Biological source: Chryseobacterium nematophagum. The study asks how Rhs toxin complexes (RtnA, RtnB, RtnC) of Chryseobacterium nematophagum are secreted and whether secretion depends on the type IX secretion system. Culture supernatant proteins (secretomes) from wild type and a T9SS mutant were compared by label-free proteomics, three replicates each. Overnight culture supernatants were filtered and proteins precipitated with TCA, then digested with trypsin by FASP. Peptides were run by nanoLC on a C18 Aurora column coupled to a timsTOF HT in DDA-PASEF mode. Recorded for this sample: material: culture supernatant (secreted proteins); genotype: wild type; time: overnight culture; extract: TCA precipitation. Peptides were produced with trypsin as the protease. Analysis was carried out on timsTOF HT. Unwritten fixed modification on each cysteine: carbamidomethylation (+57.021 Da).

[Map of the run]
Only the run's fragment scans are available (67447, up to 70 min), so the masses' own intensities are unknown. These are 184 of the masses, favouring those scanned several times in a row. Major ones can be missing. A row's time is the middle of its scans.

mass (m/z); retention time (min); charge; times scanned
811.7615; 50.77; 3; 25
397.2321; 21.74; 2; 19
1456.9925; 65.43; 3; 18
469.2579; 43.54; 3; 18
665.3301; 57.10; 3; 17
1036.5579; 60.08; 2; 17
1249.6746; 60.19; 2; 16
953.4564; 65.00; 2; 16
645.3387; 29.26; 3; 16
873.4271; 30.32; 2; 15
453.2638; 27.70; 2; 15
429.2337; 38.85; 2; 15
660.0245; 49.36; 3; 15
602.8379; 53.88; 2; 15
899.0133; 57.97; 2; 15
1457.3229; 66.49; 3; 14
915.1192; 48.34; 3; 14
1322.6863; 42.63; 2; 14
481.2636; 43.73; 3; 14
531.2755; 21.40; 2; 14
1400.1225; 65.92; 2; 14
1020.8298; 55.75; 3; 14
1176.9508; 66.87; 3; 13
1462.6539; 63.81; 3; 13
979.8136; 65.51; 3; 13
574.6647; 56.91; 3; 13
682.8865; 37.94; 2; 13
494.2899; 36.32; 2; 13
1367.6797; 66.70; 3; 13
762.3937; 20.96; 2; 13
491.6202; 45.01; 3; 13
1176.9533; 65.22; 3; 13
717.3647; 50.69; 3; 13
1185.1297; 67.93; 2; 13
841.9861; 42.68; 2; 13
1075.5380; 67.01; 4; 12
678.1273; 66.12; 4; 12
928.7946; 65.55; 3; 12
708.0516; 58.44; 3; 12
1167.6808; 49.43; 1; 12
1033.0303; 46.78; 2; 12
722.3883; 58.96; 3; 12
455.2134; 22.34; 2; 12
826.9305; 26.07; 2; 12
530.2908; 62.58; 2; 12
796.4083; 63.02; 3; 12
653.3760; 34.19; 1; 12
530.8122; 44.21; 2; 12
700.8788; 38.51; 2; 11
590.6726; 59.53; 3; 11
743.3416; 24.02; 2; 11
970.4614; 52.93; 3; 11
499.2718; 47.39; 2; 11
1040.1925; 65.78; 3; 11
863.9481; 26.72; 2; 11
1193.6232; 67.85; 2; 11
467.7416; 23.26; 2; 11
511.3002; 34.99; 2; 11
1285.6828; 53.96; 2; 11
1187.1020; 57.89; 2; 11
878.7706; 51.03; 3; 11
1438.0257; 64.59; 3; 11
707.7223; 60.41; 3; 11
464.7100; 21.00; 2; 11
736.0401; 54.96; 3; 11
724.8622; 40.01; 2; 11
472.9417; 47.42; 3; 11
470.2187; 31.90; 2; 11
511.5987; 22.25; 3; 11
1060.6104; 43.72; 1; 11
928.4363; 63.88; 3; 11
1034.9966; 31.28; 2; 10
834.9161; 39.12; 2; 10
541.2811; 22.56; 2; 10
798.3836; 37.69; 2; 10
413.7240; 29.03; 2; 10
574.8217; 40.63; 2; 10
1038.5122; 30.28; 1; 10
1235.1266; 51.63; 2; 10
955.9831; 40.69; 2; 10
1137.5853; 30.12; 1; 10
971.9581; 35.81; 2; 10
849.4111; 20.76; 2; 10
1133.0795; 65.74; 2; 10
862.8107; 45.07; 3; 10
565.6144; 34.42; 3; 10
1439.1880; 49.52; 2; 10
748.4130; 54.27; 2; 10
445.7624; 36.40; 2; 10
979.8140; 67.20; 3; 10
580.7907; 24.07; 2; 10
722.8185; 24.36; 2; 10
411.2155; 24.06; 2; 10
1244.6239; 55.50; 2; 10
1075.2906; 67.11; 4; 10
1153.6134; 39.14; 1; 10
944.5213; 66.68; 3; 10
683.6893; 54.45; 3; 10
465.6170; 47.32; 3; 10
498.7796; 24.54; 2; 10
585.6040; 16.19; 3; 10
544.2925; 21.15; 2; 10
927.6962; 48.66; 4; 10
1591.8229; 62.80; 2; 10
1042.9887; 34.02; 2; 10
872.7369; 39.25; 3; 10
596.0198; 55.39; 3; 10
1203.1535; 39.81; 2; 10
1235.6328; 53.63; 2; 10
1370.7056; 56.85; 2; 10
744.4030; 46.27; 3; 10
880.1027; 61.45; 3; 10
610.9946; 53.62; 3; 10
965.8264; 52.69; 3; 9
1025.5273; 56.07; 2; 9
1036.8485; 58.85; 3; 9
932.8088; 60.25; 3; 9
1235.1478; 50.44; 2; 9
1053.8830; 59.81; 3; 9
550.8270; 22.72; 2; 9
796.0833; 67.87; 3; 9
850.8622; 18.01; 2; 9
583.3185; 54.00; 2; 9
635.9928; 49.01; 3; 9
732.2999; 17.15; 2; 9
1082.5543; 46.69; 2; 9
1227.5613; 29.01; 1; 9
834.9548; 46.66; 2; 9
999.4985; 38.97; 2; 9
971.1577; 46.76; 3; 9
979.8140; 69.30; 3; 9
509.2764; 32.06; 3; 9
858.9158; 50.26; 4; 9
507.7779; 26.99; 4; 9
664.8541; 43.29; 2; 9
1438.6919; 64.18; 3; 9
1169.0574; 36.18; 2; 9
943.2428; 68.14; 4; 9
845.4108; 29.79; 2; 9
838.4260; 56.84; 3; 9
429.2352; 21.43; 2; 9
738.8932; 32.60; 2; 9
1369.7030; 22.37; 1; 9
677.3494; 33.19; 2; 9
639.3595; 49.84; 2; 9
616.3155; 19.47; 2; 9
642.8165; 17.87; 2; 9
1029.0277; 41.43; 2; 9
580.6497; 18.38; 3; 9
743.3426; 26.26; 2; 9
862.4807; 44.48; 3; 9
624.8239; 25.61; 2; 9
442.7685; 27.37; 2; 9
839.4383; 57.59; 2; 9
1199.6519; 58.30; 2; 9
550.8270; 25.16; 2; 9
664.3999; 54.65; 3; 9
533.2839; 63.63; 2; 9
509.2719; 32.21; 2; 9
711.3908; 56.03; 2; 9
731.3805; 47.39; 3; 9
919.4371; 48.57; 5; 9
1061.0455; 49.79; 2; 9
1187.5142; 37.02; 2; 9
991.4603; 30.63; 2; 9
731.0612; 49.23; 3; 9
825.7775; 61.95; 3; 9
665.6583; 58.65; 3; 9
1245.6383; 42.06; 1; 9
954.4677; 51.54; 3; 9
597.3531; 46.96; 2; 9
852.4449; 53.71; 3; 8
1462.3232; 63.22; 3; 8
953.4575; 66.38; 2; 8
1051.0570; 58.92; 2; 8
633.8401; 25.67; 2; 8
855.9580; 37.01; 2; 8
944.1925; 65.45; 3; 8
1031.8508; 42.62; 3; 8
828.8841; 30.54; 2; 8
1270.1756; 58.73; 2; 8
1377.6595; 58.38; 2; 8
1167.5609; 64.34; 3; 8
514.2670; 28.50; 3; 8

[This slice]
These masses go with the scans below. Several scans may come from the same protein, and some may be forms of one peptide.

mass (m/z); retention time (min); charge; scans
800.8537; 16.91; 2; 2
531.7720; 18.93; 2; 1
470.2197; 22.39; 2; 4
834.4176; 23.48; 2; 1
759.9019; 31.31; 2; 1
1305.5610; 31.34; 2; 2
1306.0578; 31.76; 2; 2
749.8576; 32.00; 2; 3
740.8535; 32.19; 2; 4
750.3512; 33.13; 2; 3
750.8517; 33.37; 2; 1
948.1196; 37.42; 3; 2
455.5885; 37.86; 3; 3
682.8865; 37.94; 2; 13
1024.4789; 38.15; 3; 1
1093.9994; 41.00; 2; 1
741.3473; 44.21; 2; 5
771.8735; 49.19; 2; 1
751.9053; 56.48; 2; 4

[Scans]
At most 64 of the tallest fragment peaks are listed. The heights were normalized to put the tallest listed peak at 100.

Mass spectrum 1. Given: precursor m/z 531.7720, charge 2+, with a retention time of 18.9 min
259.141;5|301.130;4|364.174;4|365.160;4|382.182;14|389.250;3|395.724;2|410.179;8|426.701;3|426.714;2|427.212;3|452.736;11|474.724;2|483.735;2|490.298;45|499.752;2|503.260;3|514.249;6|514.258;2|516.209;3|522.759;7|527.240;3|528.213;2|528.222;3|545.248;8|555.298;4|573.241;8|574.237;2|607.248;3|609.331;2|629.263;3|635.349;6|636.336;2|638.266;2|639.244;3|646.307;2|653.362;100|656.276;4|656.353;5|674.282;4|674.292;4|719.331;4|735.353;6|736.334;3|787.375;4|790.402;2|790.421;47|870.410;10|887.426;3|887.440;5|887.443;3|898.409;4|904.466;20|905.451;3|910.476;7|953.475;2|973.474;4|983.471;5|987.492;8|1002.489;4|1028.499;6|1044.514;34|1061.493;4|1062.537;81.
Fragment matches:
y2-NH3 259.141
internal HY 301.130
a4 382.182
y3 389.250
b4 410.179
y7²⁺ 452.736
y4 490.298
y8²⁺ 503.260
a5 545.248
b5 573.241
y5-H2O 635.349
y5-NH3 636.336
y5 653.362
b6-H2O 656.276
b6 674.292
b7 787.375
y6 790.421
b8-H2O 870.410
y7-NH3 887.440
y7 904.466
prec 1062.537
Candidates:
  GTNHYTITR (high)
Source protein: T9SS C-terminal target domain-containing protein (D1632_13320, A0A3M7L755)

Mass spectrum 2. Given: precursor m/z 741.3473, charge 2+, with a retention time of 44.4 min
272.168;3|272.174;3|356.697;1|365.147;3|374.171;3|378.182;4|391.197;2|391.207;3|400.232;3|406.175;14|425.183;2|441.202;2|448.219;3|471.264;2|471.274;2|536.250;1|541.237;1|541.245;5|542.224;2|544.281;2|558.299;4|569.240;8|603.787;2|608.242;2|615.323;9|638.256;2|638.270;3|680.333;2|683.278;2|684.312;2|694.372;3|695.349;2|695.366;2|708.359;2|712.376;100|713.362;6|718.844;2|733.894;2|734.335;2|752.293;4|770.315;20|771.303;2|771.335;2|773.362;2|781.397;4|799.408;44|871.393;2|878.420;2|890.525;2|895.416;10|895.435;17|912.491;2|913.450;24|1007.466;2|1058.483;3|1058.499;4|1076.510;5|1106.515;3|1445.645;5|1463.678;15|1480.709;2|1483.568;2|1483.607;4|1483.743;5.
Fragment matches:
y2 272.174
y7²⁺ 356.697
internal YNS 365.147
a3 378.182
y8-H2O²⁺ 391.197
y3 400.232
b3 406.175
internal FYN 425.183
y9-H2O²⁺ 448.219
y4 471.264
a4 541.245
y5 558.299
b4 569.240
y11-NH3²⁺ 603.787
y6 615.323
b5 683.278
y7-H2O 694.372
y7-NH3 695.349
y7 712.376
b6-H2O 752.293
b6 770.315
y8-H2O 781.397
y8 799.408
y9-H2O 895.435
y9 913.450
y10-H2O 1058.499
y10 1076.510
Candidates:
  (-17.03)-QFFYNSPGSAQPR (high)
Source protein: T9SS C-terminal target domain-containing protein (D1632_13320, A0A3M7L755)

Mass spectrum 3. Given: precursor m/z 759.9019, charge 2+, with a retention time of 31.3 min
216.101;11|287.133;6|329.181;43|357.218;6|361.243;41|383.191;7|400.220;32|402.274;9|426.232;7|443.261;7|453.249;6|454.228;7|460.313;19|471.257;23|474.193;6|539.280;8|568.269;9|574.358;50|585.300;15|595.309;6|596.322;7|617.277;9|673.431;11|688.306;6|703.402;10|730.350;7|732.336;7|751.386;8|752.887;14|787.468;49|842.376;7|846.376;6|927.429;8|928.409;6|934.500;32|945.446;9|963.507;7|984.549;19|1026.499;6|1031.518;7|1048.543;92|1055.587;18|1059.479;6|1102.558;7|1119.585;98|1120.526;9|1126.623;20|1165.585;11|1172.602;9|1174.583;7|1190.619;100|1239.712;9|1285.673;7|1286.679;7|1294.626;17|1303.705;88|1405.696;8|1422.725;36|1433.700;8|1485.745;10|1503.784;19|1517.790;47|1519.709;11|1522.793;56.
Fragment matches:
b2 216.101
b3 329.181
y3 361.243
b4-NH3 383.191
b4 400.220
a5 443.261
b5-H2O 453.249
b5-NH3 454.228
y4 460.313
b5 471.257
b6-NH3 568.269
y5 574.358
b6 585.300
y6 673.431
b7 732.336
prec-NH3²⁺ 751.386
y7 787.468
b8 846.376
b9-H2O 927.429
b9-NH3 928.409
y8 934.500
b9 945.446
y9-CH4SO 984.549
y9-NH3 1031.518
y9 1048.543
y10-CH4SO 1055.587
b10 1059.479
y10-NH3 1102.558
y10 1119.585
y11-CH4SO 1126.623
y11-H2O 1172.602
y11 1190.619
y12-CH4SO 1239.712
y12-NH3 1286.679
y12 1303.705
Candidates:
  SQIAANM(+15.99)NVNVTLK (high)
Source protein: T9SS C-terminal target domain-containing protein (D1632_13320, A0A3M7L755)

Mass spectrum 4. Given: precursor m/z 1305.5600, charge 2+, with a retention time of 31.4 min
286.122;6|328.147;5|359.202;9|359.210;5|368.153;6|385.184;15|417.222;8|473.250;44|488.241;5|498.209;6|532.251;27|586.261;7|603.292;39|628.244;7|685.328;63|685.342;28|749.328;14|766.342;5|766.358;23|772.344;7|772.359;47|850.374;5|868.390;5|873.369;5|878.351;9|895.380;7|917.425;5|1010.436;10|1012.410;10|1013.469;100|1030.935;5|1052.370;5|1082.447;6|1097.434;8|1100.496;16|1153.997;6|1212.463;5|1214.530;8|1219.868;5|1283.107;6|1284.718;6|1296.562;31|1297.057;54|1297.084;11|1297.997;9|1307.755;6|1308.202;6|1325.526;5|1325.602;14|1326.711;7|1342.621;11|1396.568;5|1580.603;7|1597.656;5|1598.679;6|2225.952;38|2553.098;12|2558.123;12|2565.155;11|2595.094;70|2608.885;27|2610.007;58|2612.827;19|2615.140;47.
Fragment matches:
y3 359.202
b4-NH3 368.153
b4 385.184
y5 473.250
b5 532.251
b6-NH3 586.261
b6 603.292
y7 685.328
b7-NH3 749.328
b7 766.358
y8 772.359
b8-NH3 878.351
b8 895.380
b9 1010.436
y11 1013.469
y21-H2O²⁺ 1030.935
b10 1097.434
y12 1100.496
y23-H2O²⁺ 1153.997
y13 1214.530
prec-H2O²⁺ 1296.562
prec-NH3²⁺ 1297.057
y14 1342.621
b13 1396.568
b15-NH3 1580.603
b15 1597.656
y22 2225.952
y25 2553.098
Candidates:
  GNNVFAYEDSGNQNSPGSSPDGGPSR (high)
Source protein: T9SS C-terminal target domain-containing protein (D1632_13320, A0A3M7L755)

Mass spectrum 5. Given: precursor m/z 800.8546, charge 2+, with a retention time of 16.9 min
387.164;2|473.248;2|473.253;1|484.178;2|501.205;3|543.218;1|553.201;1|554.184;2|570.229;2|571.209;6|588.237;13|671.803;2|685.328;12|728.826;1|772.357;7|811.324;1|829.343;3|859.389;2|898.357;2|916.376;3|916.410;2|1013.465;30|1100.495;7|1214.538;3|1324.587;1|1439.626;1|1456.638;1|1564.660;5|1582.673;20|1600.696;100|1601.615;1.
Compared with scan 4, this peptide measures about 1009.41 Da lighter. Shared peaks include scan 4's y5, y7, y8, y11, y12 and y13. Moved by the same mass: scan 4's b13 to 387.164 (b4 here), b15 to 588.237 (b6 here).
Fragment matches:
b4 387.164
y5 473.248
b5-NH3 484.178
b5 501.205
b6-H2O 570.229
b6-NH3 571.209
b6 588.237
y14²⁺ 671.803
y7 685.328
y15²⁺ 728.826
y8 772.357
b9 829.343
y9 859.389
b10-H2O 898.357
b10 916.376
y10 916.410
y11 1013.465
y12 1100.495
y13 1214.538
y14-H2O 1324.587
y15-NH3 1439.626
y15 1456.638
prec 1600.696
Candidates:
  SGNQNSPGSSPDGGPSR (high)
Source protein: T9SS C-terminal target domain-containing protein (D1632_13320, A0A3M7L755)

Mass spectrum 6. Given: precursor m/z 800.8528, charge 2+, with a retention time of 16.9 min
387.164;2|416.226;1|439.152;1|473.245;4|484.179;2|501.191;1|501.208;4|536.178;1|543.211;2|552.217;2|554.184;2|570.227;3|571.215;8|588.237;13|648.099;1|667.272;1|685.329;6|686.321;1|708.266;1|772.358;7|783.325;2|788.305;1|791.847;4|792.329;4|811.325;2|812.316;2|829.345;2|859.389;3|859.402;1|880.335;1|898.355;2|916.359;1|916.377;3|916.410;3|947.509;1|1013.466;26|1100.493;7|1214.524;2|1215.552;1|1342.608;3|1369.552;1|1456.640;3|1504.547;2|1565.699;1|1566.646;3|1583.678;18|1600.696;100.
Same precursor as scan 5 and at about the same time. Recurring here: scan 5's y7, y8, y9, y10, y11, y12, y13 and y15.
Fragment matches:
b4 387.164
y4 416.226
y5 473.245
b5-NH3 484.179
b5 501.208
b6-H2O 570.227
b6-NH3 571.215
b6 588.237
b7-H2O 667.272
y7 685.329
y8 772.358
prec-H2O²⁺ 791.847
prec-NH3²⁺ 792.329
b9-H2O 811.325
b9-NH3 812.316
b9 829.345
y9 859.389
b10-H2O 898.355
b10 916.377
y10 916.410
y11 1013.466
y12 1100.493
y13 1214.524
y14 1342.608
y15 1456.640
prec 1600.696
Candidates:
  SGNQNSPGSSPDGGPSR (high)
Source protein: T9SS C-terminal target domain-containing protein (D1632_13320, A0A3M7L755)

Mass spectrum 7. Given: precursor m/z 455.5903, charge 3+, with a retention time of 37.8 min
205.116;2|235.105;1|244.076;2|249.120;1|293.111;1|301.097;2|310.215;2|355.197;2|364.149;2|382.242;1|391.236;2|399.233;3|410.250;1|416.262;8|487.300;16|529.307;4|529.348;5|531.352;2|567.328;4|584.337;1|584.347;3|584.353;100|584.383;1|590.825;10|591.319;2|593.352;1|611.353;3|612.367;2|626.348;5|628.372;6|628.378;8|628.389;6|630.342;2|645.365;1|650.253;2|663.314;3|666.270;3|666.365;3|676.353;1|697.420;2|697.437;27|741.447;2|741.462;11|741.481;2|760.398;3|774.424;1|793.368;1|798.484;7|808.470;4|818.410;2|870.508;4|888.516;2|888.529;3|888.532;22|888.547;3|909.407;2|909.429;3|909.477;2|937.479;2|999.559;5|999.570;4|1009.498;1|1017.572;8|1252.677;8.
Fragment matches:
y3-H2O 355.197
y4 529.307
y9²⁺ 590.825
y5-NH3 611.353
y10²⁺ 626.348
y5 628.378
y6 741.462
y7 888.529
y8-H2O 999.559
y8 1017.572
Candidates:
  LAYEFIVREPK (high)
Source protein: T9SS C-terminal target domain-containing protein (D1632_13320, A0A3M7L755)
Looks chimeric with: LTLPAAGLR (2+, m/z 456.28): y4 416.262, y5 487.300, y6 584.353, y7 697.437, y8 798.484

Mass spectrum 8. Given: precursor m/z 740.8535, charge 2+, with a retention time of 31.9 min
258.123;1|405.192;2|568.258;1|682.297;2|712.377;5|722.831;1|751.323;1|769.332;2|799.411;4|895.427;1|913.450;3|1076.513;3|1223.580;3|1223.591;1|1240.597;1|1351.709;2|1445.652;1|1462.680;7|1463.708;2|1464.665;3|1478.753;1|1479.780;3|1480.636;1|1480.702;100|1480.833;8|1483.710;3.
Fragment matches: -
Candidates: unassigned

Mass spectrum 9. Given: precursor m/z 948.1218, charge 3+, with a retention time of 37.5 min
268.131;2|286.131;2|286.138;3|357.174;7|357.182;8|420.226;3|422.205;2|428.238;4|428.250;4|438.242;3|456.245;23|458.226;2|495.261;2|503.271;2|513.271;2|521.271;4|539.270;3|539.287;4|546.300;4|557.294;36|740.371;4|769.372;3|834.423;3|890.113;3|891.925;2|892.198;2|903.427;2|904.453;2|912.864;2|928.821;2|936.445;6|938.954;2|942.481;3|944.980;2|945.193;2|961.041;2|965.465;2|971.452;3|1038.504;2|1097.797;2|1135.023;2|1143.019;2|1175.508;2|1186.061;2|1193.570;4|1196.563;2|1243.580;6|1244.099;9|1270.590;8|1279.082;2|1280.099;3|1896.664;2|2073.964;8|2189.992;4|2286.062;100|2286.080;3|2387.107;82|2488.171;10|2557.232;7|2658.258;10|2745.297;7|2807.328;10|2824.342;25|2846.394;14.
Fragment matches:
b3-H2O 268.131
b3 286.138
b4 357.174
a5 428.250
b5-H2O 438.242
b5 456.245
b6-H2O 539.287
y5 546.300
b6 557.294
y7 740.371
b8 769.372
y15²⁺ 834.423
y16²⁺ 891.925
y8 903.427
y17²⁺ 965.465
y21-NH3²⁺ 1135.023
b12 1175.508
y23²⁺ 1243.580
y11 1270.590
y24²⁺ 1279.082
y19 2073.964
y21 2286.062
y22 2387.107
y24 2557.232
y25 2658.258
y26 2745.297
Candidates:
  PSTAVTPDGSFDNGIITHEYGHGISNR (high)
Source protein: T9SS C-terminal target domain-containing protein (D1632_13320, A0A3M7L755)

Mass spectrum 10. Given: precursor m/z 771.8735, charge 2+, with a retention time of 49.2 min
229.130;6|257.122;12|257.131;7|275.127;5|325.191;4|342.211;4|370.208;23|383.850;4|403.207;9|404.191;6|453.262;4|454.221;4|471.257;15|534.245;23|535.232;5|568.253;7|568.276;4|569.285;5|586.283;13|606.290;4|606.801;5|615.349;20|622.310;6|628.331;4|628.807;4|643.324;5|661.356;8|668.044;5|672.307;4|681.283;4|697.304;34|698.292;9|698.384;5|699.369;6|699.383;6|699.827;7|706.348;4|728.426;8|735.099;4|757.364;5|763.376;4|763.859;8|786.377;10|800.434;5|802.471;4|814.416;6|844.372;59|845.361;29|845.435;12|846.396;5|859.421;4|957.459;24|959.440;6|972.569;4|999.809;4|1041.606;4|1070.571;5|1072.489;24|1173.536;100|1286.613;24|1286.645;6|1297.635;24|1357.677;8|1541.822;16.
Fragment matches:
a3 229.130
b3 257.122
a4 342.211
b4 370.208
y3 403.207
b5 471.257
y4 534.245
b6-H2O 568.276
b6 586.283
y5 697.304
b7 699.369
y12-NH3²⁺ 706.348
y6 844.372
y7 957.459
y8 1072.489
y9 1173.536
y10 1286.613
Candidates:
  NAAITN(+0.98)LFYMNNR (high)
Source protein: T9SS C-terminal target domain-containing protein (D1632_13320, A0A3M7L755)

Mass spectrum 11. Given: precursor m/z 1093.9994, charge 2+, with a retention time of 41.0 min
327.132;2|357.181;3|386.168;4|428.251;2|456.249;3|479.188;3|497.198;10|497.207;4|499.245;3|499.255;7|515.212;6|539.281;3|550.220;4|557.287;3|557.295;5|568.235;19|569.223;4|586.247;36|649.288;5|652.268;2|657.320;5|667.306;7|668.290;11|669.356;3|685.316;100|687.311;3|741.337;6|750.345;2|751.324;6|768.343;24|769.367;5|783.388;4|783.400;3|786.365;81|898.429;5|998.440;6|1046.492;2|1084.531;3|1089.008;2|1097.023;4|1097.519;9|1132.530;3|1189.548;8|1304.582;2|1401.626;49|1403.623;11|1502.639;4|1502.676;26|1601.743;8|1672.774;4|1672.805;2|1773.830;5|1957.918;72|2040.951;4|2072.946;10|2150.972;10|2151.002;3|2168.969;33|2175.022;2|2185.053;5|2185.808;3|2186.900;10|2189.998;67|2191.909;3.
Fragment matches:
b3 327.132
y3 386.168
internal PSTAV 456.249
b5-H2O 497.198
y4 499.255
b5 515.212
internal PSTAVT 557.295
b6-H2O 568.235
b6-NH3 569.223
b6 586.247
a7 657.320
b7-H2O 667.306
b7-NH3 668.290
y6 669.356
b7 685.316
y7 783.400
b8 786.365
y8 898.429
b10 998.440
y10 1132.530
y11 1189.548
y12 1304.582
y13 1401.626
y14 1502.676
y15 1601.743
y16 1672.774
y17 1773.830
y19 1957.918
y20 2072.946
Candidates:
  NDPSTAVTPDGSFDNGIITHE (high)
Source protein: T9SS C-terminal target domain-containing protein (D1632_13320, A0A3M7L755)

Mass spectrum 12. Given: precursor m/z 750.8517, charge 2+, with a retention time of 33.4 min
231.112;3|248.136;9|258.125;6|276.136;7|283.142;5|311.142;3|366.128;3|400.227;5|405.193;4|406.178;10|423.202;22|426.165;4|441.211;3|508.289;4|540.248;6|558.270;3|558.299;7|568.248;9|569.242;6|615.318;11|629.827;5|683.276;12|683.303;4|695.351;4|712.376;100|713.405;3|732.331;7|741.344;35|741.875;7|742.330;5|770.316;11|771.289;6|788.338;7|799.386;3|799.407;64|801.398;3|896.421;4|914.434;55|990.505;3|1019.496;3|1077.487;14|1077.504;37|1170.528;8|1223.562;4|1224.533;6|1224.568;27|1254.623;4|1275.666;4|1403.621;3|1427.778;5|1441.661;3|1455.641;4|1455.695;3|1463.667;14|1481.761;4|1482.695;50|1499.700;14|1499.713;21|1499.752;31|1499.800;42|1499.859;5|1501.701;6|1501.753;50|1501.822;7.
Fragment matches:
a2 248.136
b2-H2O 258.125
b2 276.136
internal YN(+0.98)S 366.128
y3 400.227
b3-H2O 405.193
b3-NH3 406.178
b3 423.202
internal FYN(+0.98) 426.165
internal PGSAQ 441.211
y5 558.299
b4-H2O 568.248
b4-NH3 569.242
y6 615.318
b5-H2O 683.276
y7-NH3 695.351
y7 712.376
prec-H2O²⁺ 741.344
b6-H2O 770.316
b6-NH3 771.289
b6 788.338
y8 799.407
y9-H2O 896.421
y9 914.434
y10 1077.504
y11 1224.568
prec 1499.700
Candidates:
  QFFYN(+0.98)SPGSAQPR isolated at M+1 (fairly high)
Source protein: T9SS C-terminal target domain-containing protein (D1632_13320, A0A3M7L755)

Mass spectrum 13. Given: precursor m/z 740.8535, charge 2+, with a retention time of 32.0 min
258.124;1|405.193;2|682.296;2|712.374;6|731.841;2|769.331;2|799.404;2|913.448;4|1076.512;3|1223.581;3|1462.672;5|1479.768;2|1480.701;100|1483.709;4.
Fragment matches: -
Candidates: not identified

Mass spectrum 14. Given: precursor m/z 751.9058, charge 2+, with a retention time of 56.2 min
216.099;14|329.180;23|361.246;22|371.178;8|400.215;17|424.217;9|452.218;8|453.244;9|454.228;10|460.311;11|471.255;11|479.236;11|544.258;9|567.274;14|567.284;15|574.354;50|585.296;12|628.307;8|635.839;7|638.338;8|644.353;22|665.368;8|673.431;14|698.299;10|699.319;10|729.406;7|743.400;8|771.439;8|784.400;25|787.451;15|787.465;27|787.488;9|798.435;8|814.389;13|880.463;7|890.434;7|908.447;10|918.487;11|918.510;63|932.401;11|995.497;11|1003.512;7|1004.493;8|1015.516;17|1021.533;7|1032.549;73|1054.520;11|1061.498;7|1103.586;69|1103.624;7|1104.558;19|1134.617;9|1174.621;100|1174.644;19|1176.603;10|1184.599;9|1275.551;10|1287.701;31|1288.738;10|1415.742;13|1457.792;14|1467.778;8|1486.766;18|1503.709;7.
Relative to scan 3, this peptide measures about 15.99 Da lighter. Recurring here: that scan's b4, b5, b6, y3, y4, y5, y6 and y7. Shifted by that mass: that scan's y8 to 918.510, y9 to 1032.549, y10 to 1103.586, y11 to 1174.621, y12 to 1287.701.
Fragment matches:
b2 216.099
b3 329.180
y3 361.246
b4 400.215
b5-H2O 453.244
b5-NH3 454.228
y4 460.311
b5 471.255
b6-H2O 567.284
y5 574.354
b6 585.296
y12-NH3²⁺ 635.839
y12²⁺ 644.353
y6 673.431
b7-NH3 699.319
prec-NH3²⁺ 743.400
y7 787.465
y8 918.510
y9-NH3 1015.516
y9 1032.549
y10 1103.586
y11 1174.621
y12 1287.701
y13 1415.742
Candidates:
  SQIAANMNVNVTLK (high)
Source protein: T9SS C-terminal target domain-containing protein (D1632_13320, A0A3M7L755)

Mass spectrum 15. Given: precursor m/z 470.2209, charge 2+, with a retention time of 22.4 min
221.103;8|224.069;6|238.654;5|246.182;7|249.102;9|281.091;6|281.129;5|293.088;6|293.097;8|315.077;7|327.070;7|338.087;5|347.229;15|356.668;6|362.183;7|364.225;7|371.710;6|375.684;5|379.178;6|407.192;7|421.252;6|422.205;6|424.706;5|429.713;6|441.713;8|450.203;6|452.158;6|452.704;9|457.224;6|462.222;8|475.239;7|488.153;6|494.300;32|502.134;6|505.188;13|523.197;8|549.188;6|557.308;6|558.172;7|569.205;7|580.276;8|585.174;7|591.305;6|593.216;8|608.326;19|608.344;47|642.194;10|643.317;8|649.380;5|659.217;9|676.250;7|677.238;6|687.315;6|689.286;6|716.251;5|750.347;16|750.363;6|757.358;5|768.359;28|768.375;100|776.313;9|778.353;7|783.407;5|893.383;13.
Fragment matches:
y2 246.182
b3-NH3 315.077
y3 347.229
y6-H2O²⁺ 375.684
y7²⁺ 441.713
y4 494.300
internal CNFT 523.197
b5 593.216
y5 608.344
b6-H2O 676.250
b6-NH3 677.238
y6-H2O 750.363
y6 768.375
b7-NH3 776.313
Candidates:
  GNCNFTVK (high)
Source protein: T9SS C-terminal target domain-containing protein (D1632_13320, A0A3M7L755)

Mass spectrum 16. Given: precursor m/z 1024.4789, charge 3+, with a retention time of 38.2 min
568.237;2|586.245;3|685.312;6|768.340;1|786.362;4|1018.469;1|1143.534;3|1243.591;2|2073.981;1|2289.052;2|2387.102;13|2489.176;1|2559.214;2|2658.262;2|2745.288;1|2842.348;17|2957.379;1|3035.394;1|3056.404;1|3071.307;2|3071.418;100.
Relative to scan 9, the neutral mass is about 229.07 Da heavier. Recurring here: that scan's y19, y22, y23²⁺, y25 and y26. Moved by the same mass: scan 9's b4 to 586.245 (b6 here), b5 to 685.312 (b7 here), b6 to 786.362 (b8 here).
Fragment matches:
b6-H2O 568.237
b6 586.245
b7 685.312
b8 786.362
prec-H2O³⁺ 1018.469
y21²⁺ 1143.534
y23²⁺ 1243.591
y19 2073.981
y22 2387.102
y25 2658.262
y26 2745.288
y27 2842.348
y28 2957.379
prec 3071.418
Candidates:
  NDPSTAVTPDGSFDNGIITHEYGHGISNR (fairly high)
Source protein: T9SS C-terminal target domain-containing protein (D1632_13320, A0A3M7L755)

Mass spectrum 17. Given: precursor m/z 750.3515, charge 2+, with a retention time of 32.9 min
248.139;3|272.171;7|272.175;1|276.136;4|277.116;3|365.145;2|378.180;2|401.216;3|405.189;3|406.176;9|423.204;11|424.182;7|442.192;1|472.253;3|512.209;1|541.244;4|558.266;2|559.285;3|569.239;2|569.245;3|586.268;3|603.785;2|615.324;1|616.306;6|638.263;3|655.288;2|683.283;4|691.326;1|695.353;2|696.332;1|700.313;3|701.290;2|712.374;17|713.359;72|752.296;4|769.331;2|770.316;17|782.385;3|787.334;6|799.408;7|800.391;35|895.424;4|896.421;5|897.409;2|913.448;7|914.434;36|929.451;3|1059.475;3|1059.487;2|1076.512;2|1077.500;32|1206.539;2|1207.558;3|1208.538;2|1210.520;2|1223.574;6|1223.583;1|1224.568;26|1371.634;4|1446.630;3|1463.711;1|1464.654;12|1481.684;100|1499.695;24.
Fragment matches:
a2 248.139
y2 272.171
b2 276.136
internal YNS 365.145
y3 401.216
b3-H2O 405.189
b3-NH3 406.176
b3 423.204
internal PGSAQ(+0.98) 442.192
y4 472.253
y5 559.285
b4-NH3 569.239
b4 586.268
y11-H2O²⁺ 603.785
y6 616.306
b5-NH3 683.283
y7-H2O 695.353
y7-NH3 696.332
b5 700.313
y7 713.359
b6-H2O 769.331
b6-NH3 770.316
y8-H2O 782.385
y8 800.391
y9-H2O 896.421
y9-NH3 897.409
y9 914.434
y10-H2O 1059.487
y10 1077.500
b11-H2O 1210.520
y11 1224.568
y12 1371.634
prec 1499.695
Candidates:
  QFFYNSPGSAQ(+0.98)PR (high)
Source protein: T9SS C-terminal target domain-containing protein (D1632_13320, A0A3M7L755)

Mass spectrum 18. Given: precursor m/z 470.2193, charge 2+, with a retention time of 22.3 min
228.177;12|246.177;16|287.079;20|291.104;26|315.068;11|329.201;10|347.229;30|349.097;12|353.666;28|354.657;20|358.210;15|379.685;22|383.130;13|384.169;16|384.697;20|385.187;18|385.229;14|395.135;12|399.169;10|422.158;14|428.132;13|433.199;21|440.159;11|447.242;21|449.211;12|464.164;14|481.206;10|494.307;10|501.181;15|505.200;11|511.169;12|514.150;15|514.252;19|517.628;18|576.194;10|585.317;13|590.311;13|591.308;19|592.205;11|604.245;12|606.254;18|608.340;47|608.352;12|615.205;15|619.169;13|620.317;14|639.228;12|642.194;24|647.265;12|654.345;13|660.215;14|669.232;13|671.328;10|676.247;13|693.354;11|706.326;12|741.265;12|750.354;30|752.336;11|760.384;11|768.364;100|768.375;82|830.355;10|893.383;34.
Same precursor as scan 15 and at about the same time. Recurring here: that scan's y2, y3, y4, y5 and y6.
Fragment matches:
y2 246.177
y3 347.229
b4-H2O 428.132
y7-NH3²⁺ 433.199
y4 494.307
b5-NH3 576.194
y5-NH3 591.308
y5 608.340
b6-H2O 676.247
y6-H2O 750.354
y6 768.375
Candidates:
  GNCNFTVK (high)
Source protein: T9SS C-terminal target domain-containing protein (D1632_13320, A0A3M7L755)

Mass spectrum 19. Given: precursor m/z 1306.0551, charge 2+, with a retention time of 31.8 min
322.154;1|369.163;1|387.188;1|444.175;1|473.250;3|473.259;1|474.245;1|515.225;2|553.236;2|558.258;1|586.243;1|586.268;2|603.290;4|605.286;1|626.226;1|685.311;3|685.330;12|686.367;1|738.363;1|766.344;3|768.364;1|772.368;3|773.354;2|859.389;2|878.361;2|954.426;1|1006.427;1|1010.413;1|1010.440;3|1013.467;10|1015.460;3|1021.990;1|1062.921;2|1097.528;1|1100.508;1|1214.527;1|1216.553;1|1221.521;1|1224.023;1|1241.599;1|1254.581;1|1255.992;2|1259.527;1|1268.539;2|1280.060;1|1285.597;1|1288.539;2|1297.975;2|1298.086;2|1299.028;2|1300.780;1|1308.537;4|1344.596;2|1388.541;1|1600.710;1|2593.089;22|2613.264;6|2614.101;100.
Fragment matches:
y5 473.250
b5-NH3 515.225
b6-NH3 586.268
b6 603.290
y7 685.330
a7 738.363
b7 766.344
y8 772.368
y9 859.389
b8-NH3 878.361
b9 1010.413
y11 1013.467
y12 1100.508
y13 1214.527
b12 1268.539
y17 1600.710
Candidates:
  GNNVFAYEDSGNQNSPGSSPDGGPSR isolated at M+1 (medium)
Source protein: T9SS C-terminal target domain-containing protein (D1632_13320, A0A3M7L755), if the peptide is right

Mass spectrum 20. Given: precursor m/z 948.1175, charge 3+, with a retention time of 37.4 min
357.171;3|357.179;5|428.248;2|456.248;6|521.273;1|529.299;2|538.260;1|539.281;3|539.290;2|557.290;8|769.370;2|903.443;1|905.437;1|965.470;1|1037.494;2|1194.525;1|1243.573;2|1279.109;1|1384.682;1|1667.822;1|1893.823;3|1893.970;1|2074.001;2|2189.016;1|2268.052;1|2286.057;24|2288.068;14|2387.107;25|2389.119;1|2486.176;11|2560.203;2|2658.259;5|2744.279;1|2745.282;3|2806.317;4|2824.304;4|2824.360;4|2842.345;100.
The same precursor as scan 9 and at about the same time. The peaks in common include that scan's y17²⁺, y19, y21, y22, y23²⁺, y24²⁺, y25 and y26.
Fragment matches:
b4 357.179
a5 428.248
b5 456.248
a6 529.299
b6-H2O 539.281
b6 557.290
b8 769.370
y8 903.443
y17²⁺ 965.470
y19²⁺ 1037.494
y23²⁺ 1243.573
y24²⁺ 1279.109
y15 1667.822
y19 2074.001
y20 2189.016
y21-H2O 2268.052
y21 2286.057
y22 2387.107
y23 2486.176
y25 2658.259
y26 2745.282
prec 2842.345
Candidates:
  PSTAVTPDGSFDNGIITHEYGHGISNR (fairly high)
Source protein: T9SS C-terminal target domain-containing protein (D1632_13320, A0A3M7L755)

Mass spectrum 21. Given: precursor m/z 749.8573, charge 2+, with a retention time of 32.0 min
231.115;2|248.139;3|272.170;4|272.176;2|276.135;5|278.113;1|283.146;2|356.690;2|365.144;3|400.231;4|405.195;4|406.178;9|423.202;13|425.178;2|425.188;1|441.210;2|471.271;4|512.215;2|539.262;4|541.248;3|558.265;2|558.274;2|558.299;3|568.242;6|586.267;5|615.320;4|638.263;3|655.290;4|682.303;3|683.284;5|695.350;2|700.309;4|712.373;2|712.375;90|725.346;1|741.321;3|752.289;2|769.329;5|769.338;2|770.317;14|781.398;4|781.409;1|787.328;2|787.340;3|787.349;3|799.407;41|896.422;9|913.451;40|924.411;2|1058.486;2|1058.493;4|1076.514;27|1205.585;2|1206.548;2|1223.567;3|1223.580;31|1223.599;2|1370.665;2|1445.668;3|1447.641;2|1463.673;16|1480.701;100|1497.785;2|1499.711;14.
Compared with scan 17, the neutral mass is about 0.99 Da lighter. The peaks in common include that scan's b2, b3, b4, b5 and y2. Shifted by that mass: scan 17's y3 to 400.231, y4 to 471.271, y5 to 558.299, y6 to 615.320, y7 to 712.373.
Fragment matches:
a2 248.139
y2 272.170
b2 276.135
internal YN 278.113
y7²⁺ 356.690
internal YNS 365.144
y3 400.231
b3-H2O 405.195
b3-NH3 406.178
b3 423.202
internal PGSAQ 441.210
y4 471.271
internal FYNS 512.215
a4 558.274
y5 558.299
b4 586.267
y6 615.320
b5-H2O 682.303
b5-NH3 683.284
y7-NH3 695.350
b5 700.309
y7 712.373
b6-H2O 769.329
b6-NH3 770.317
y8-H2O 781.398
b6 787.340
y8 799.407
y9-NH3 896.422
y9 913.451
y10-H2O 1058.493
y10 1076.514
y11-NH3 1206.548
y11 1223.580
Candidates:
  QFFYNSPGSAQPR (high)
Source protein: T9SS C-terminal target domain-containing protein (D1632_13320, A0A3M7L755)

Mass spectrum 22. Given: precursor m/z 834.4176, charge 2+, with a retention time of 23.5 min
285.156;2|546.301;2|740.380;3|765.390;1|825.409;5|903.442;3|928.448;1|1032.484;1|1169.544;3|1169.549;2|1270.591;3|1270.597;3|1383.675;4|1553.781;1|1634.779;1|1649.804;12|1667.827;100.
Compared with scan 9, the neutral mass is about 1174.52 Da lighter. Shared peaks include that scan's y5, y7, y8 and y11.
Fragment matches:
b3 285.156
y5 546.301
y7 740.380
b7 765.390
prec-H2O²⁺ 825.409
y8 903.442
b8 928.448
y9 1032.484
y10 1169.544
y11 1270.591
y12 1383.675
y14 1553.781
prec 1667.827
Candidates:
  NGIITHEYGHGISNR (high)
Source protein: T9SS C-terminal target domain-containing protein (D1632_13320, A0A3M7L755)

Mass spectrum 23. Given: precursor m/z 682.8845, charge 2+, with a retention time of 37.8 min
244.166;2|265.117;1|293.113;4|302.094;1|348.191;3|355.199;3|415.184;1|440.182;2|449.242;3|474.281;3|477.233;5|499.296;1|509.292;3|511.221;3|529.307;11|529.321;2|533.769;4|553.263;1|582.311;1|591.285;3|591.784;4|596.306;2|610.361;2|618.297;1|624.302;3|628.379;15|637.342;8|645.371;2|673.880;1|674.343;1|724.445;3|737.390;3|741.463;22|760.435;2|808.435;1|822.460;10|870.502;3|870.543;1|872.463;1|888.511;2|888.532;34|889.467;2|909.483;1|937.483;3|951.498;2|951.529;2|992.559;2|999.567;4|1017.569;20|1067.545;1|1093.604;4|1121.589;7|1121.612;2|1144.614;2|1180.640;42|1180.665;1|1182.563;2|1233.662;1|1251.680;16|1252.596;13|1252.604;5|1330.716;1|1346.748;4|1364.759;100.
The same neutral mass as scan 7, in a different charge state and at about the same time. Shared peaks include scan 7's y4, y5, y6, y7 and y8.
Fragment matches:
y2 244.166
internal YE-CO 265.117
internal YE 293.113
b3 348.191
y3-H2O 355.199
internal YEF 440.182
a4 449.242
b4 477.233
y8²⁺ 509.292
internal AYEF 511.221
y4 529.307
internal YEFI 553.263
y9-NH3²⁺ 582.311
a5 596.306
y5-H2O 610.361
b5 624.302
y5 628.379
prec-H2O²⁺ 673.880
y6-NH3 724.445
b6 737.390
y6 741.463
y7 888.532
b8 992.559
y8-H2O 999.567
y8 1017.569
a9 1093.604
b9 1121.589
y9 1180.640
y10-H2O 1233.662
y10 1251.680
prec 1364.759
Candidates:
  LAYEFIVREPK (high)
Source protein: T9SS C-terminal target domain-containing protein (D1632_13320, A0A3M7L755)

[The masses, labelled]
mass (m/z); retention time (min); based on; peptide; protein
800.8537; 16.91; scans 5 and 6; SGNQNSPGSSPDGGPSR; T9SS C-terminal target domain-containing protein (A0A3M7L755)
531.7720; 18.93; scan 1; GTNHYTITR; T9SS C-terminal target domain-containing protein (A0A3M7L755)
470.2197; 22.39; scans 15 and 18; GNCNFTVK; T9SS C-terminal target domain-containing protein (A0A3M7L755)
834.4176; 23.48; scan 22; NGIITHEYGHGISNR; T9SS C-terminal target domain-containing protein (A0A3M7L755)
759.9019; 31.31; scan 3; SQIAANM(+15.99)NVNVTLK; T9SS C-terminal target domain-containing protein (A0A3M7L755)
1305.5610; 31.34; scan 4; GNNVFAYEDSGNQNSPGSSPDGGPSR; T9SS C-terminal target domain-containing protein (A0A3M7L755)
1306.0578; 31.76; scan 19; GNNVFAYEDSGNQNSPGSSPDGGPSR isolated at M+1 (uncertain); T9SS C-terminal target domain-containing protein (A0A3M7L755), if the peptide is right
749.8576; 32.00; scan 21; QFFYNSPGSAQPR; T9SS C-terminal target domain-containing protein (A0A3M7L755)
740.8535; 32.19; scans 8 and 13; unassigned; -
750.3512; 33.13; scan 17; QFFYNSPGSAQ(+0.98)PR; T9SS C-terminal target domain-containing protein (A0A3M7L755)
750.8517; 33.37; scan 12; QFFYN(+0.98)SPGSAQPR isolated at M+1; T9SS C-terminal target domain-containing protein (A0A3M7L755)
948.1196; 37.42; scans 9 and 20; PSTAVTPDGSFDNGIITHEYGHGISNR; T9SS C-terminal target domain-containing protein (A0A3M7L755)
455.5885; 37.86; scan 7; LAYEFIVREPK; T9SS C-terminal target domain-containing protein (A0A3M7L755)
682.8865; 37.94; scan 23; LAYEFIVREPK; T9SS C-terminal target domain-containing protein (A0A3M7L755)
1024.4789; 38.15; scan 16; NDPSTAVTPDGSFDNGIITHEYGHGISNR; T9SS C-terminal target domain-containing protein (A0A3M7L755)
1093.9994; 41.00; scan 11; NDPSTAVTPDGSFDNGIITHE; T9SS C-terminal target domain-containing protein (A0A3M7L755)
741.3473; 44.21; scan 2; (-17.03)-QFFYNSPGSAQPR; T9SS C-terminal target domain-containing protein (A0A3M7L755)
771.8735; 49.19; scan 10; NAAITN(+0.98)LFYMNNR; T9SS C-terminal target domain-containing protein (A0A3M7L755)
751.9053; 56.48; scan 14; SQIAANMNVNVTLK; T9SS C-terminal target domain-containing protein (A0A3M7L755)

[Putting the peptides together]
- Scans 1, 2, 3, 4, 5, 6, 7, 9, 10, 11, 12, 14, 15, 16, 17, 18, 20, 21, 22 and 23: 12 peptides of T9SS C-terminal target domain-containing protein (D1632_13320, A0A3M7L755). These scans cover residues 164-174, 273-307, 324-336, 405-417, 466-473 and 524-566 of its 866 residues. Scan 19 may belong here too.